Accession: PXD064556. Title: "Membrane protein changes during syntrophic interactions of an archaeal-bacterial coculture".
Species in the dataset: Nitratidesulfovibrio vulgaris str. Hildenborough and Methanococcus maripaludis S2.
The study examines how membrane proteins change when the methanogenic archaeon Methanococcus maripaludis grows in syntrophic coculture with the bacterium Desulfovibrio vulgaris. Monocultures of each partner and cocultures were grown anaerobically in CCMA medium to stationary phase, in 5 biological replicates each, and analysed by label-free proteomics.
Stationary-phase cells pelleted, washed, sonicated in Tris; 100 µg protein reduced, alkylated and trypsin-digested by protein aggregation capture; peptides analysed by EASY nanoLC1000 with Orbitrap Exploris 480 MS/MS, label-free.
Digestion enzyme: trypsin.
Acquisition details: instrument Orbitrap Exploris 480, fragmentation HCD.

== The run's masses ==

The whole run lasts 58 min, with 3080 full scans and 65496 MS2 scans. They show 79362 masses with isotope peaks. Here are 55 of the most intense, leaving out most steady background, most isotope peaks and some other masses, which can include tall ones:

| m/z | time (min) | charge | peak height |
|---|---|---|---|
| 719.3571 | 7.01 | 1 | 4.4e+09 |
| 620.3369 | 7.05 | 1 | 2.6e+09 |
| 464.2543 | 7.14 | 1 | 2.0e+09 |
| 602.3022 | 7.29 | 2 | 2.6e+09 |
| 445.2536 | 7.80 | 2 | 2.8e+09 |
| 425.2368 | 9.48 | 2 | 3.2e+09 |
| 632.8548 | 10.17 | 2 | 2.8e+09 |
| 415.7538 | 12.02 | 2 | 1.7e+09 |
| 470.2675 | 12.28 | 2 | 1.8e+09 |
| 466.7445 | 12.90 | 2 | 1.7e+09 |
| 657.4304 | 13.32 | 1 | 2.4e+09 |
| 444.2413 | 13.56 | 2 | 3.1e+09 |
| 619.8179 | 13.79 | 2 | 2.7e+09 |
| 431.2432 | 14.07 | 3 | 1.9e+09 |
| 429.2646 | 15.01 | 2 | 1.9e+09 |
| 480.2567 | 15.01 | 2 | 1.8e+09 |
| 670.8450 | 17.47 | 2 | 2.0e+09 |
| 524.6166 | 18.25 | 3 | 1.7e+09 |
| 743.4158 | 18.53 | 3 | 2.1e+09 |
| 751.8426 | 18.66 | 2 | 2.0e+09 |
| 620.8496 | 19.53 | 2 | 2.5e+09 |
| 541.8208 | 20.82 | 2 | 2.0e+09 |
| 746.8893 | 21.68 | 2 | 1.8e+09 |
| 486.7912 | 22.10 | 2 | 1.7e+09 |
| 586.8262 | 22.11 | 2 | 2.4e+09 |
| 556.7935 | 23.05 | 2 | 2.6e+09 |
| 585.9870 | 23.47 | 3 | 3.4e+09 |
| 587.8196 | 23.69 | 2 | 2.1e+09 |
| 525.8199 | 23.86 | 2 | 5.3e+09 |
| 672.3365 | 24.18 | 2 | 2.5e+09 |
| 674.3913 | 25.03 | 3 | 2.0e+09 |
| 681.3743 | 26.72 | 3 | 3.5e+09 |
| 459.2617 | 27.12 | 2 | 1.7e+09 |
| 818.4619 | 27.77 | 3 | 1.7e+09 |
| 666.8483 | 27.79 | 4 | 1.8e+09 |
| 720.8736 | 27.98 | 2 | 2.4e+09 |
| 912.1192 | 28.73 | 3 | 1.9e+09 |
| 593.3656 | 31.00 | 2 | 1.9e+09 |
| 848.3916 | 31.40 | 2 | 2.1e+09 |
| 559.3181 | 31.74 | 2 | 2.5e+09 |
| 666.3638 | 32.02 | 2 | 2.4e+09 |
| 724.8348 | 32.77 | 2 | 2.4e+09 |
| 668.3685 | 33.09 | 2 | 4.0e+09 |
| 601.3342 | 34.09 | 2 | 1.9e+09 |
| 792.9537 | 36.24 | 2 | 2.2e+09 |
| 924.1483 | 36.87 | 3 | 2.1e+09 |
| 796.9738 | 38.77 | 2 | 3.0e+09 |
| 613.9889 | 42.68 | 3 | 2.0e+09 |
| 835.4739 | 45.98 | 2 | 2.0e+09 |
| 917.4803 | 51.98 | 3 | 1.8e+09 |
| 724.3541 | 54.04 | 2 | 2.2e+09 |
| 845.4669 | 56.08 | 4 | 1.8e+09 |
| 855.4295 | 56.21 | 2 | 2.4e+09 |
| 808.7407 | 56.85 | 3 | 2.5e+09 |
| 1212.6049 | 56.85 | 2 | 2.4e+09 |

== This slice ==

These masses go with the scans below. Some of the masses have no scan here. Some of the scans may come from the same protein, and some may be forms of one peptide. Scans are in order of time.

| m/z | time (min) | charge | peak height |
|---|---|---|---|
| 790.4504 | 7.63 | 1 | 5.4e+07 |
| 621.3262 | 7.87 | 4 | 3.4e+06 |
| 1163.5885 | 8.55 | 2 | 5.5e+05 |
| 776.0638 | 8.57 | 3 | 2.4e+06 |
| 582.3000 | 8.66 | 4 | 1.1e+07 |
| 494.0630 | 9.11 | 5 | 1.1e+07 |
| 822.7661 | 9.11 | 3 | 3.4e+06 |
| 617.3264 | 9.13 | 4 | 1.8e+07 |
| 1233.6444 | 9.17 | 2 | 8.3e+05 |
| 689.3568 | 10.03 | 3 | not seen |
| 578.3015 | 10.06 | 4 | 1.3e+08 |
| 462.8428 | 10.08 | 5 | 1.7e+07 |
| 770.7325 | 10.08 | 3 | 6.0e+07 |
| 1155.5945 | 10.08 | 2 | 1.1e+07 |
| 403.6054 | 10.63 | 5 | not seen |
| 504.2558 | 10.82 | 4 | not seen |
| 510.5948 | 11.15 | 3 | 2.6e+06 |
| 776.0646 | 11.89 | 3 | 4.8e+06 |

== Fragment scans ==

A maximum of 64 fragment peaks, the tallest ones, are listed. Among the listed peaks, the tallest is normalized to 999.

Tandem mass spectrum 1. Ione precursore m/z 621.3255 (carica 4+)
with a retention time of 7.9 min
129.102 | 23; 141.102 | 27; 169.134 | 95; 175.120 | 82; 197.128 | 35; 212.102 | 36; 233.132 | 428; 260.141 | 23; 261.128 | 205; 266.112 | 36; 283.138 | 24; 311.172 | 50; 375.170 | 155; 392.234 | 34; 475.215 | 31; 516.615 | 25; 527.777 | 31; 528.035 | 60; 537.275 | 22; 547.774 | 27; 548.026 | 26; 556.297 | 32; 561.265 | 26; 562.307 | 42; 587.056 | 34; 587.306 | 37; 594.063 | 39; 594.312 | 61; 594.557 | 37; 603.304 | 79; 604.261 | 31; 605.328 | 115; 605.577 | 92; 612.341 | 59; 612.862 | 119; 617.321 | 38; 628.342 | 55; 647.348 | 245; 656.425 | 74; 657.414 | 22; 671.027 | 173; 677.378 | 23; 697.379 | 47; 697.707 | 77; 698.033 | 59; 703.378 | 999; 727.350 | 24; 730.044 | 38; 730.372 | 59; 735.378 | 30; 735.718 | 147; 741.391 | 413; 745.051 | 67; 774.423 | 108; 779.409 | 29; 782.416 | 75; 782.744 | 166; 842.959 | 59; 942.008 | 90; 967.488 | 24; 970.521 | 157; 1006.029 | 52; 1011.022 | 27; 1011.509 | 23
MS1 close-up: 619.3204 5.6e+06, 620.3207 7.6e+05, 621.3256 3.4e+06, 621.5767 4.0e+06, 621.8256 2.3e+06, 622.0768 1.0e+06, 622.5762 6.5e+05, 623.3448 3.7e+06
Peak annotations:
y1	175.120
b2-CH4SO	197.128
int NP	212.102
a2	233.132
b2	261.128
b3-CH4SO	311.172
b3	375.170
y14(3+)	516.615
y21(4+)	556.297
y15(3+)	562.307
precursor-CH4SO(4+)	605.328
precursor-CH4SO(4+) isotope	605.577
y11(2+)	612.862
y17(3+)	628.342
y18(3+)	647.348
y6	656.425
y19(3+)	671.027
y12(2+)	677.378
y20(3+)	703.378
b21(3+)	727.350
y21(3+)	741.391
y14(2+)	774.423
y15(2+)	842.959
y17(2+)	942.008
y18(2+)	970.521
y19(2+)	1006.029
Interpretation: M(ox)INPAGPTHGHEIRPSDGKAPKR (prob. 0.99)

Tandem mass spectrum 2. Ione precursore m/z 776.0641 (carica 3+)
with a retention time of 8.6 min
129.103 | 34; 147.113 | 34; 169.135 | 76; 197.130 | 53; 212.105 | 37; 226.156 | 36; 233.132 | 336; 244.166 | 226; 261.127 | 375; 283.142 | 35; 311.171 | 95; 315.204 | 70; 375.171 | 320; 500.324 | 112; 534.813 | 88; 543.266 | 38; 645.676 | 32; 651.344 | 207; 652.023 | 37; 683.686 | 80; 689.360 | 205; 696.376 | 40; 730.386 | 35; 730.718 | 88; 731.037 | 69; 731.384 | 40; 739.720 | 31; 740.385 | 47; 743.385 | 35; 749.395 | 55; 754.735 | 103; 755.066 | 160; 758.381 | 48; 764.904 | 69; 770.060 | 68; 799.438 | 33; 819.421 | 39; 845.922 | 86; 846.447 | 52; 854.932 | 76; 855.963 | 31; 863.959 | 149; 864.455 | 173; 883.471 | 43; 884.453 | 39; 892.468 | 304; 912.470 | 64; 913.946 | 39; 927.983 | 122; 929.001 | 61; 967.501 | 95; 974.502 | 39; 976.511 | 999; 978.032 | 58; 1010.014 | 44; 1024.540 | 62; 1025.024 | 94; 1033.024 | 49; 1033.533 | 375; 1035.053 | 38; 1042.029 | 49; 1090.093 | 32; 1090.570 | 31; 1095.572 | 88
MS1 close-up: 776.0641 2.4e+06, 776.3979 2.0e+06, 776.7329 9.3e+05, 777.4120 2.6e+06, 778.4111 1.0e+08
Compared with scan 1, this peptide measures about 156.10 Da lighter. Recurring here: that scan's b2 and b3. Shifted by that mass, divided by the ion's charge: that scan's y6 to 500.324 (y5 here), y11(2+) to 534.813 (y10(2+) here), y14(2+) to 696.376 (y13(2+) here), y15(2+) to 764.904 (y14(2+) here), y17(2+) to 863.959 (y16(2+) here).
Peak annotations:
y1-H2O	129.103
y1	147.113
b2-CH4SO	197.130
int NP	212.105
y2-H2O	226.156
a2	233.132
y2	244.166
b2	261.127
int NPA	283.142
b3-CH4SO	311.171
y3	315.204
b3	375.171
y5	500.324
y10(2+)	534.813
b5	543.266
y19(3+)	651.344
y20(3+)	689.360
y13(2+)	696.376
precursor-CH4SO(3+)	754.735
precursor-CH4SO(3+) isotope	755.066
y14(2+)	764.904
precursor-H2O(3+)	770.060
y8	799.438
y16(2+)	863.959
y16(2+) isotope	864.455
y17-H2O(2+)	883.471
y17(2+)	892.468
b17(2+)	913.946
y18(2+)	927.983
y19-H2O(2+)	967.501
y19(2+)	976.511
y20-H2O(2+)	1024.540
y20-NH3(2+)	1025.024
y20(2+)	1033.533
Interpretation: M(ox)INPAGPTHGHEIRPSDGKAPK (prob. 0.99)

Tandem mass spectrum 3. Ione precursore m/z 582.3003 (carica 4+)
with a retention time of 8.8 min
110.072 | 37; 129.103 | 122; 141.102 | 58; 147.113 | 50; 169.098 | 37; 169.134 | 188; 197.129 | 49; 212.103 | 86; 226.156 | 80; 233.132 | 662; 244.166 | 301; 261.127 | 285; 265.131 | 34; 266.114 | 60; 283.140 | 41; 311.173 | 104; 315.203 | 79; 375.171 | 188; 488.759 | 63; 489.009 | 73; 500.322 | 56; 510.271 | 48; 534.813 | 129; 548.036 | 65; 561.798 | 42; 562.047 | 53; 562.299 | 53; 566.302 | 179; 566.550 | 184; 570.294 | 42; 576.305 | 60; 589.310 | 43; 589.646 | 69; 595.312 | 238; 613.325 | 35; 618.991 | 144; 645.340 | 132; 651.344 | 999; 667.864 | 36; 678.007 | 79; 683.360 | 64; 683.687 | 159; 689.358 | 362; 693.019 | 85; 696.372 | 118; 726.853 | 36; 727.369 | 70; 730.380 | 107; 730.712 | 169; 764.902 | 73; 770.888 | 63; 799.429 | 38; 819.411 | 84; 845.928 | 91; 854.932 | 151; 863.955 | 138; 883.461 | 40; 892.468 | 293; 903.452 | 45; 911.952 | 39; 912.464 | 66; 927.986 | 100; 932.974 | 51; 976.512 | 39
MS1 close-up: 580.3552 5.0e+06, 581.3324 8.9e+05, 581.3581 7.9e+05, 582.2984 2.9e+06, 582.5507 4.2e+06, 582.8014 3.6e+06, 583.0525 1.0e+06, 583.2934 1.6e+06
Same neutral mass as scan 2, in a different charge state and at about the same time. Recurring here: that scan's y13(2+), y14(2+), y16(2+), y17(2+), y18(2+), y19(2+), y19(3+) and y20(3+).
Peak annotations:
Imm-H	110.072
y1-H2O	129.103
int PA-CO	141.102
y1	147.113
int PA	169.098
b2-CH4SO	197.129
int NP	212.103
y2-H2O	226.156
a2	233.132
y2	244.166
b2	261.127
int NPA	283.140
b3-CH4SO	311.173
y3	315.203
b3	375.171
y19(4+)	488.759
y19(4+) isotope	489.009
y5	500.322
y14(3+)	510.271
y10(2+)	534.813
precursor-CH4SO(4+)	566.302
precursor-CH4SO(4+) isotope	566.550
y16(3+)	576.305
y17(3+)	595.312
y18(3+)	618.991
y19(3+)	651.344
y12(2+)	667.864
y20(3+)	689.358
y13(2+)	696.372
b21(3+)	727.369
y14(2+)	764.902
y8	799.429
y16(2+)	863.955
y17-H2O(2+)	883.461
y17(2+)	892.468
y18(2+)	927.986
y19(2+)	976.512
Interpretation: M(ox)INPAGPTHGHEIRPSDGKAPK (prob. 0.99)

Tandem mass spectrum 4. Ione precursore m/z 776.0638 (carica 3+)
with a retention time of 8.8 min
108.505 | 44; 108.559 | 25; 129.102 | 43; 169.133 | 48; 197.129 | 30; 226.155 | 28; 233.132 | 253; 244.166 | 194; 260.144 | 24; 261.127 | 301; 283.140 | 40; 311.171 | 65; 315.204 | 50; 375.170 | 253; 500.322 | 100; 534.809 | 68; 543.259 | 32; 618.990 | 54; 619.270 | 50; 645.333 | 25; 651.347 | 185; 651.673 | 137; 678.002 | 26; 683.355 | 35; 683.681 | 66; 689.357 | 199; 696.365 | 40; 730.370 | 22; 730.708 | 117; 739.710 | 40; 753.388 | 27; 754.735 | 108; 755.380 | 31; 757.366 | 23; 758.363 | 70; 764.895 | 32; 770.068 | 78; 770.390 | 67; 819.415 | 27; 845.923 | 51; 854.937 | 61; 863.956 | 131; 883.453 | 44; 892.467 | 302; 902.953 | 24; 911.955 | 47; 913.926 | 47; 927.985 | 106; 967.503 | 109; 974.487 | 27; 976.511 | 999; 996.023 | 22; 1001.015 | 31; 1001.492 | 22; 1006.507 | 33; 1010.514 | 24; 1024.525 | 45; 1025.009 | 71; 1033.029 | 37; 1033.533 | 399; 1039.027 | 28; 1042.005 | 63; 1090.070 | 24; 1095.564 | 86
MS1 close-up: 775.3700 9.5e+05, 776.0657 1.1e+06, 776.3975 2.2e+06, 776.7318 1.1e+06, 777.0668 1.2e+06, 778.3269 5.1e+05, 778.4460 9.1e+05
The same precursor as scan 2 and at about the same time. Recurring here: that scan's y14(2+), y16(2+), y17(2+), y18(2+), y19(2+), y19(3+), y20(2+) and y20(3+).
Peak annotations:
y1-H2O	129.102
b2-CH4SO	197.129
y2-H2O	226.155
a2	233.132
y2	244.166
b2	261.127
int NPA	283.140
b3-CH4SO	311.171
y3	315.204
b3	375.170
y5	500.322
y10(2+)	534.809
b5	543.259
y19(3+)	651.347
y20(3+)	689.357
y13(2+)	696.365
precursor-CH4SO(3+)	754.735
b14-H2O(2+)	755.380
y14(2+)	764.895
precursor-H2O(3+)	770.068
precursor-NH3(3+)	770.390
y16-H2O(2+)	854.937
y16(2+)	863.956
y17-H2O(2+)	883.453
y17(2+)	892.467
b17(2+)	913.926
y18(2+)	927.985
y19-H2O(2+)	967.503
y19(2+)	976.511
b19(2+)	1006.507
y20-H2O(2+)	1024.525
y20-NH3(2+)	1025.009
y20(2+)	1033.533
b20(2+)	1042.005
y21(2+)	1090.070
Interpretation: M(ox)INPAGPTHGHEIRPSDGKAPK (prob. 0.99)

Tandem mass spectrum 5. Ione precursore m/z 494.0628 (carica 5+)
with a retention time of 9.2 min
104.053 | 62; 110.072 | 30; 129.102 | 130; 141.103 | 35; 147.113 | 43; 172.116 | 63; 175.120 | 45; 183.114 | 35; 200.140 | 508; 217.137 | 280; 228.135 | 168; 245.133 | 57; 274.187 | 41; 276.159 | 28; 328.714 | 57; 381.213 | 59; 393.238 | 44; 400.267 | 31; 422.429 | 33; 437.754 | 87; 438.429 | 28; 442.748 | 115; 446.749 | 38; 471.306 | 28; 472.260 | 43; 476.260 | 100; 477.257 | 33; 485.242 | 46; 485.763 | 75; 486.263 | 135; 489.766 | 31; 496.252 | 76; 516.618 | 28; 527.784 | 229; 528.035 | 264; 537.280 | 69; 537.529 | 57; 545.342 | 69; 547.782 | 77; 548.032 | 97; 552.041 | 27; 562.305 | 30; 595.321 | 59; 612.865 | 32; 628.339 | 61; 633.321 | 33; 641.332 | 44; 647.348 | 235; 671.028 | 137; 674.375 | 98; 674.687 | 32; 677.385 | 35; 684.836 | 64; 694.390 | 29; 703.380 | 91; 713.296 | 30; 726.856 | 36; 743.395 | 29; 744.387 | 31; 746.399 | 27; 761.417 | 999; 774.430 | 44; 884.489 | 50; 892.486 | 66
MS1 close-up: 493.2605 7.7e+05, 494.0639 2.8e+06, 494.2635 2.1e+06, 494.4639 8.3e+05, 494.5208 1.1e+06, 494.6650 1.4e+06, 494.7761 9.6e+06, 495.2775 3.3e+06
Relative to scan 1, this peptide measures about 16.00 Da lighter. The peaks in common include that scan's y12(2+), y14(2+), y14(3+), y15(3+), y17(3+), y18(3+), y19(3+) and y20(3+). Moved by the same mass: that scan's b2 to 245.133.
Peak annotations:
Imm-M	104.053
Imm-H	110.072
y1	175.120
a2	217.137
b2	245.133
y6(2+)	328.714
y3	400.267
y20(5+)	422.429
y4	471.306
y14(3+)	516.618
y15(3+)	562.305
y11(2+)	612.865
y17(3+)	628.339
y18(3+)	647.348
y19(3+)	671.028
y12(2+)	677.385
y20(3+)	703.380
y14(2+)	774.430
Interpretation: MINPAGPTHGHEIRPSDGKAPKR (prob. 0.99)

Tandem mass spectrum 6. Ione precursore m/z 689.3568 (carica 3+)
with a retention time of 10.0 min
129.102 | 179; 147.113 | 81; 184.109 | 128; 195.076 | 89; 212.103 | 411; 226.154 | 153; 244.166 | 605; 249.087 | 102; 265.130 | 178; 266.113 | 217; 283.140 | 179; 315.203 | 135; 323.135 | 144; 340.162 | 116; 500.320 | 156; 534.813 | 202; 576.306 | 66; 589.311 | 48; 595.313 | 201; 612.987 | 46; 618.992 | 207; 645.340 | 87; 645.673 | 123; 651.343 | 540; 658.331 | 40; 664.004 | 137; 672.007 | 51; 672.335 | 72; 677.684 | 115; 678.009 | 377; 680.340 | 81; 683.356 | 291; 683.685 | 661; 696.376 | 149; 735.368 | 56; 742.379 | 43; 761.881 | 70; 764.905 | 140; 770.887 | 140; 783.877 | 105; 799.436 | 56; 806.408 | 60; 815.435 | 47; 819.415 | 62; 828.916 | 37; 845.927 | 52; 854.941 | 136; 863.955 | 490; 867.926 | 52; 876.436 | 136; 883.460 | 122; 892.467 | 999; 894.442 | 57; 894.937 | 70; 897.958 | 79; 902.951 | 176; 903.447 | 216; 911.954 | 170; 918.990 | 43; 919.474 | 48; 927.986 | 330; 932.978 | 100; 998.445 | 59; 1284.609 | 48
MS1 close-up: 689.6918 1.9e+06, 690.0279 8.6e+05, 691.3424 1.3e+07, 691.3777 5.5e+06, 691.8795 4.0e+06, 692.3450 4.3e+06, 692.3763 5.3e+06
Relative to scan 4, the neutral mass is about 260.12 Da lighter. Recurring here: that scan's y5, y10(2+), y13(2+), y14(2+), y16(2+), y17(2+), y18(2+) and y19(3+). Shifted by that mass, divided by the ion's charge: that scan's b5 to 283.140 (b3 here), b17(2+) to 783.877 (b15(2+) here), b19(2+) to 876.436 (b17(2+) here), b20(2+) to 911.954 (b18(2+) here).
Peak annotations:
y1-H2O	129.102
y1	147.113
a2	184.109
b2-NH3	195.076
b2	212.103
y2-H2O	226.154
y2	244.166
b3-H2O	265.130
b3-NH3	266.113
b3	283.140
y3	315.203
b4-NH3	323.135
b4	340.162
y5	500.320
y10(2+)	534.813
y17(3+)	595.313
y18(3+)	618.992
y19(3+)	651.343
precursor-H2O(3+)	683.356
precursor-NH3(3+)	683.685
y13(2+)	696.376
y14(2+)	764.905
b15(2+)	783.877
y8	799.436
y15(2+)	815.435
y16(2+)	863.955
b17-NH3(2+)	867.926
b17(2+)	876.436
y17-H2O(2+)	883.460
y17(2+)	892.467
b18-H2O(2+)	902.951
b18-NH3(2+)	903.447
b18(2+)	911.954
y18-NH3(2+)	919.474
y18(2+)	927.986
b10	998.445
Interpretation: NPAGPTHGHEIRPSDGKAPK (prob. 0.99)

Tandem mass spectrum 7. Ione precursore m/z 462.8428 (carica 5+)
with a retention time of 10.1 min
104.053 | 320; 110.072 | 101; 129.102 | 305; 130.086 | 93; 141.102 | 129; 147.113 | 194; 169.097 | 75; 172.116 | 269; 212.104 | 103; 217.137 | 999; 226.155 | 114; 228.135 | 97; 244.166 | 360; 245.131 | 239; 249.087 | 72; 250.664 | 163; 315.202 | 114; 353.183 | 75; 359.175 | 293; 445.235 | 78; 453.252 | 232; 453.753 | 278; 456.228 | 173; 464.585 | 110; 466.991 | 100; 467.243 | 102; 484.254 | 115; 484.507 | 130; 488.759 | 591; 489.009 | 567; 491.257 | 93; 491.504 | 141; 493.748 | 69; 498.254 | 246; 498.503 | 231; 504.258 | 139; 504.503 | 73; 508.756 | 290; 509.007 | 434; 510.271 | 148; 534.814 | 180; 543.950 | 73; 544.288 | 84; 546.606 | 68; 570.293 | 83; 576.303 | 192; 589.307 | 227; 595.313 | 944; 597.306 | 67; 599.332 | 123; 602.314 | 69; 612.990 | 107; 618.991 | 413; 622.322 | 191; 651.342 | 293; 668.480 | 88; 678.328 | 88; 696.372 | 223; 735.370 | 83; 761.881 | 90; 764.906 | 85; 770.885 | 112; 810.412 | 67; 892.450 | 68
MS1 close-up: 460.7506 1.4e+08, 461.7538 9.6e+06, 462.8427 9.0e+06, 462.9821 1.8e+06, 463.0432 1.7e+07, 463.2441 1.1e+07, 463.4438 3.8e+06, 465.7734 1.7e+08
Compared with scan 4, this peptide measures about 15.99 Da lighter. Shared peaks include scan 4's y2, y3, y10(2+), y13(2+), y14(2+) and y19(3+). Shifted by that mass: that scan's b2 to 245.131, b3 to 359.175.
Peak annotations:
Imm-M	104.053
Imm-H	110.072
y1-H2O	129.102
y1-NH3	130.086
int PA-CO	141.102
y1	147.113
int PA	169.097
int NP	212.104
a2	217.137
y2-H2O	226.155
int IN	228.135
y2	244.166
b2	245.131
y5(2+)	250.664
y3	315.202
b3	359.175
b4	456.228
y13(3+)	464.585
y14(3+)	510.271
y10(2+)	534.814
y15(3+)	543.950
y15(3+) isotope	544.288
y16(3+)	576.303
y17(3+)	595.313
y11(2+)	599.332
y18(3+)	618.991
y19(3+)	651.342
b13(2+)	678.328
y13(2+)	696.372
y14(2+)	764.906
Interpretation: MINPAGPTHGHEIRPSDGKAPK (prob. 0.99)

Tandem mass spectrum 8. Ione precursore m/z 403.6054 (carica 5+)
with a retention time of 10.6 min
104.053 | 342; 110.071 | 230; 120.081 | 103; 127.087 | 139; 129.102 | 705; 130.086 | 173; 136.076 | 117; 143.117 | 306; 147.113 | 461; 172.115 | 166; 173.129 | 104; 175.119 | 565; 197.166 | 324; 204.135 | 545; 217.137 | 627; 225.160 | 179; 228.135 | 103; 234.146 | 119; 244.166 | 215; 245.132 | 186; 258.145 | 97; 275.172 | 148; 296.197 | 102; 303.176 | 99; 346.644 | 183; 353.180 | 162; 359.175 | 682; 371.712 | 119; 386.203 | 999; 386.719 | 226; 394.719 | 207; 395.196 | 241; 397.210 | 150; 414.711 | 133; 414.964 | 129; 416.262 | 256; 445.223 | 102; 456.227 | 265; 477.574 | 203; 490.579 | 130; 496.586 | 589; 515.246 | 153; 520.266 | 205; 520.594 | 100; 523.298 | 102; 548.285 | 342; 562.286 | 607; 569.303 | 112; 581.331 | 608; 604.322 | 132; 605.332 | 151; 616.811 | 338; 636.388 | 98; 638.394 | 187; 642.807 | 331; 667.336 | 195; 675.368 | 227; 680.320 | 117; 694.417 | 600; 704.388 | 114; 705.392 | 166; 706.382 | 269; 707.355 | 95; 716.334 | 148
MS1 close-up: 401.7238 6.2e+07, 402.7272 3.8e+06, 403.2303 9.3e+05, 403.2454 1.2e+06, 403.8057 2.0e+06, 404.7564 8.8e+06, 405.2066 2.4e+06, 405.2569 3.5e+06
Against scan 7, this peptide measures about 296.19 Da lighter. Shared peaks include scan 7's b2, b3, b4 and y1. Moved by the same mass, divided by the ion's charge: that scan's y10(2+) to 386.719 (y7(2+) here), y13(2+) to 548.285 (y10(2+) here), y14(2+) to 616.811 (y11(2+) here), y15(3+) to 445.223 (y12(3+) here), y16(3+) to 477.574 (y13(3+) here).
Peak annotations:
Imm-M	104.053
Imm-H	110.071
y1-H2O	129.102
y1-NH3	130.086
y1	147.113
y2	204.135
a2	217.137
b2	245.132
y7(3+)	258.145
b3	359.175
y7(2+)	386.719
y12(3+)	445.223
b4	456.227
y13(3+)	477.574
y14(3+)	496.586
y15(3+)	520.266
y10(2+)	548.285
y11(2+)	616.811
y12(2+)	667.336
y13-NH3(2+)	707.355
Interpretation: MINPAGPTHGHEIRPSDGK (prob. 0.99)

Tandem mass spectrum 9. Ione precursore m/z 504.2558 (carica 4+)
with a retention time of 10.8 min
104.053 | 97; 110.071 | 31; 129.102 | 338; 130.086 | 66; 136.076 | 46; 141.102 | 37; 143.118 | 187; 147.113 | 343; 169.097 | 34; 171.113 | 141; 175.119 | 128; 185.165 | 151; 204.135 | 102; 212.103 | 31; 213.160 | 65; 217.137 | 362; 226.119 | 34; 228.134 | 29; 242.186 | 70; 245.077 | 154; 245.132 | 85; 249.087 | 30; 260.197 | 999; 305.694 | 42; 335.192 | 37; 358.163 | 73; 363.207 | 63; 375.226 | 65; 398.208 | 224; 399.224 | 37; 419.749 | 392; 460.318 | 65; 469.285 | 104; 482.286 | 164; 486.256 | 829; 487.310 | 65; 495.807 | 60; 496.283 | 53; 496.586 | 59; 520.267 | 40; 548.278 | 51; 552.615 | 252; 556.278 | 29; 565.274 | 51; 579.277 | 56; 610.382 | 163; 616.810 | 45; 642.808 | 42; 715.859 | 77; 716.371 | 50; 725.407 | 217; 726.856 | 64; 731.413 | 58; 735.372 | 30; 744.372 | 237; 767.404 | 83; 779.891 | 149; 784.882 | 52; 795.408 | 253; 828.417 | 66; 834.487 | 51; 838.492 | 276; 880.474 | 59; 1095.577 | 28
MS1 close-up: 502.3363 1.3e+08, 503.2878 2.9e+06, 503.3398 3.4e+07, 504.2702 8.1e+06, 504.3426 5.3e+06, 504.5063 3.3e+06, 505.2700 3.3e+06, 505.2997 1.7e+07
The same neutral mass as scan 8, at another charge and at about the same time. The peaks in common include that scan's b2, y1, y2, y10(2+), y11(2+), y14(3+) and y15(3+).
Peak annotations:
Imm-M	104.053
Imm-H	110.071
y1-H2O	129.102
y1-NH3	130.086
y1	147.113
y2	204.135
a2	217.137
int PAG	226.119
b2	245.132
y14(3+)	496.586
y15(3+)	520.267
y10(2+)	548.278
y16(3+)	552.615
y11(2+)	616.810
y13(2+)	715.859
y14-H2O(2+)	735.372
y14(2+)	744.372
y15(2+)	779.891
y16(2+)	828.417
Interpretation: MINPAGPTHGHEIRPSDGK (prob. 0.99)

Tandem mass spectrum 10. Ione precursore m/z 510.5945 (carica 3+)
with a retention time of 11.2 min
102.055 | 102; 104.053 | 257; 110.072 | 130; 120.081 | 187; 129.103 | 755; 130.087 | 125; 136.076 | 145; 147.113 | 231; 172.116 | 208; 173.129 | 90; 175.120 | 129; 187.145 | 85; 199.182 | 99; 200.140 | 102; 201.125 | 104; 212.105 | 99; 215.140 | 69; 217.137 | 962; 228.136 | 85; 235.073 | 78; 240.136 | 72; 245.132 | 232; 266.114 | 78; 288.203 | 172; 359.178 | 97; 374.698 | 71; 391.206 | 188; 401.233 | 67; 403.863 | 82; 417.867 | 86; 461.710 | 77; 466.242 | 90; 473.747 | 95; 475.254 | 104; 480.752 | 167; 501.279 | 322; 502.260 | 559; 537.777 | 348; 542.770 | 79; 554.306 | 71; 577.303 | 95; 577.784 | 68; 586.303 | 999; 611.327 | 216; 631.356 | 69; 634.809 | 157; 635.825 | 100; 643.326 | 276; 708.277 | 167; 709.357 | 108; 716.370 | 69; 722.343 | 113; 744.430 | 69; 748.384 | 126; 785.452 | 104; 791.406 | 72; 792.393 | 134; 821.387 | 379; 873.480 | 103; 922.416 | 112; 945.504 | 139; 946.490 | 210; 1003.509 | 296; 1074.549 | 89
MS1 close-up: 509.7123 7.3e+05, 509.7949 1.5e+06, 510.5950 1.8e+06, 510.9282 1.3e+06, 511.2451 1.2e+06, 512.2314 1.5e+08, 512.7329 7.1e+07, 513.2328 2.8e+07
Against scan 8, the neutral mass is about 484.23 Da lighter. Shared peaks include scan 8's b2 and b3. Moved by the same mass, divided by the ion's charge: that scan's y11(2+) to 374.698 (y6(2+) here).
Peak annotations:
Imm-E	102.055
Imm-M	104.053
Imm-H	110.072
y1	175.120
int IN-CO	200.140
int NP	212.105
a2	217.137
int IN	228.136
b2	245.132
y2	288.203
b3	359.178
y6(2+)	374.698
y11(3+)	391.206
y8(2+)	473.747
y9(2+)	502.260
y10(2+)	537.777
y4	554.306
y11-H2O(2+)	577.303
y11(2+)	586.303
y5	611.327
y12-NH3(2+)	634.809
y12(2+)	643.326
y6	748.384
y8	946.490
y9	1003.509
y10	1074.549
Interpretation: MINPAGPTHGHEIR (prob. 0.99)

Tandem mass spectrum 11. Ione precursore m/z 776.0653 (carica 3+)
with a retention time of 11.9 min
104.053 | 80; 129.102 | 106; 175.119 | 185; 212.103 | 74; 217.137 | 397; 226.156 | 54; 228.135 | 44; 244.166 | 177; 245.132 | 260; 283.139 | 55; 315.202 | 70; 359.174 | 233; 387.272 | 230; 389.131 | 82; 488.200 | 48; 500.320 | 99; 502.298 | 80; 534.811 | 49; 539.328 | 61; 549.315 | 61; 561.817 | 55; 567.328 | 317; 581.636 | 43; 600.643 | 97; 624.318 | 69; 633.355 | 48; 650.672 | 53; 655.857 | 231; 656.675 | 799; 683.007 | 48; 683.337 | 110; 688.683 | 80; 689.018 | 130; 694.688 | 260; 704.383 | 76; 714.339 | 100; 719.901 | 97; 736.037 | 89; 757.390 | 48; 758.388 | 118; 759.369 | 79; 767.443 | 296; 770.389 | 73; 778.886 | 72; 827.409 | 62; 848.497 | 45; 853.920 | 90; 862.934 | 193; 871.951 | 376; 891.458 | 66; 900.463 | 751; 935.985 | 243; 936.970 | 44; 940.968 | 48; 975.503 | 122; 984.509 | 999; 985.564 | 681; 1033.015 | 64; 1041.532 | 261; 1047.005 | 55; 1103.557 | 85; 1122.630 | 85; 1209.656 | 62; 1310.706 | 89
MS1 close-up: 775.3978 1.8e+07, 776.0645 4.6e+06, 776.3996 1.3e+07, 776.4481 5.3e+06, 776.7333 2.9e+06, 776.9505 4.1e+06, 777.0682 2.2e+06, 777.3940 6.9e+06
Peak annotations:
Imm-M	104.053
y1-H2O	129.102
int NP	212.103
a2	217.137
y2-H2O	226.156
int IN	228.135
y2	244.166
b2	245.132
int NPA	283.139
y3	315.202
b3	359.174
y5	500.320
y10(2+)	534.811
y19(3+)	656.675
y20(3+)	694.688
precursor-NH3(3+)	770.389
y16-H2O(2+)	862.934
y16(2+)	871.951
y17-H2O(2+)	891.458
y17(2+)	900.463
y18(2+)	935.985
y19-H2O(2+)	975.503
y19(2+)	984.509
b20-H2O(2+)	1033.015
y20(2+)	1041.532
Interpretation: MINPAGPTHGH(ox)EIRPSDGKAPK (prob. 0.25); else MINPAGPTH(ox)GHEIRPSDGKAPK (prob. 0.10)

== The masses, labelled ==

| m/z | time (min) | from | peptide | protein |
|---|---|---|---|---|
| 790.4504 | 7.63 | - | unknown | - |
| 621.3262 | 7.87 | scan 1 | M(ox)INPAGPTHGHEIRPSDGKAPKR | hdrA |
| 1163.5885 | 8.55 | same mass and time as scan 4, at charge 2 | M(ox)INPAGPTHGHEIRPSDGKAPK | hdrA |
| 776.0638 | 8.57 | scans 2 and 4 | M(ox)INPAGPTHGHEIRPSDGKAPK | hdrA |
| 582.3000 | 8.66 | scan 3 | M(ox)INPAGPTHGHEIRPSDGKAPK | hdrA |
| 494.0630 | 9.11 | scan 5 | MINPAGPTHGHEIRPSDGKAPKR | hdrA |
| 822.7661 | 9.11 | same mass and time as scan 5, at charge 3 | MINPAGPTHGHEIRPSDGKAPKR | hdrA |
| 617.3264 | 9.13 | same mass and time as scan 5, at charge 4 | MINPAGPTHGHEIRPSDGKAPKR | hdrA |
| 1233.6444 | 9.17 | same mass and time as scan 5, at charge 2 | MINPAGPTHGHEIRPSDGKAPKR | hdrA |
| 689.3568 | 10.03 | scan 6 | NPAGPTHGHEIRPSDGKAPK | hdrA |
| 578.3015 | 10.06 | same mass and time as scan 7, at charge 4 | MINPAGPTHGHEIRPSDGKAPK | hdrA |
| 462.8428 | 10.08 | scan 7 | MINPAGPTHGHEIRPSDGKAPK | hdrA |
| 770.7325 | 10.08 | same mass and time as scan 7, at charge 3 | MINPAGPTHGHEIRPSDGKAPK | hdrA |
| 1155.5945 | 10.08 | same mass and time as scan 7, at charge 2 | MINPAGPTHGHEIRPSDGKAPK | hdrA |
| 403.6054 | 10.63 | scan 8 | MINPAGPTHGHEIRPSDGK | hdrA |
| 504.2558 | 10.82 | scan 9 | MINPAGPTHGHEIRPSDGK | hdrA |
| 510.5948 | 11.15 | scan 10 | MINPAGPTHGHEIR | hdrA |
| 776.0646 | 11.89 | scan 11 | MINPAGPTHGH(ox)EIRPSDGKAPK (only a guess) | hdrA, if the peptide is right |

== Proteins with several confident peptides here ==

- Scans 1, 2, 3, 4, 5, 6, 7, 8, 9 and 10: 5 peptides of H(2)/formate:CoB-CoM heterodisulfide,ferredoxin reductase subunit A (hdrA, Q6LWL2). These scans cover residues 358-380 of its 658 residues. Scan 11 may belong here too.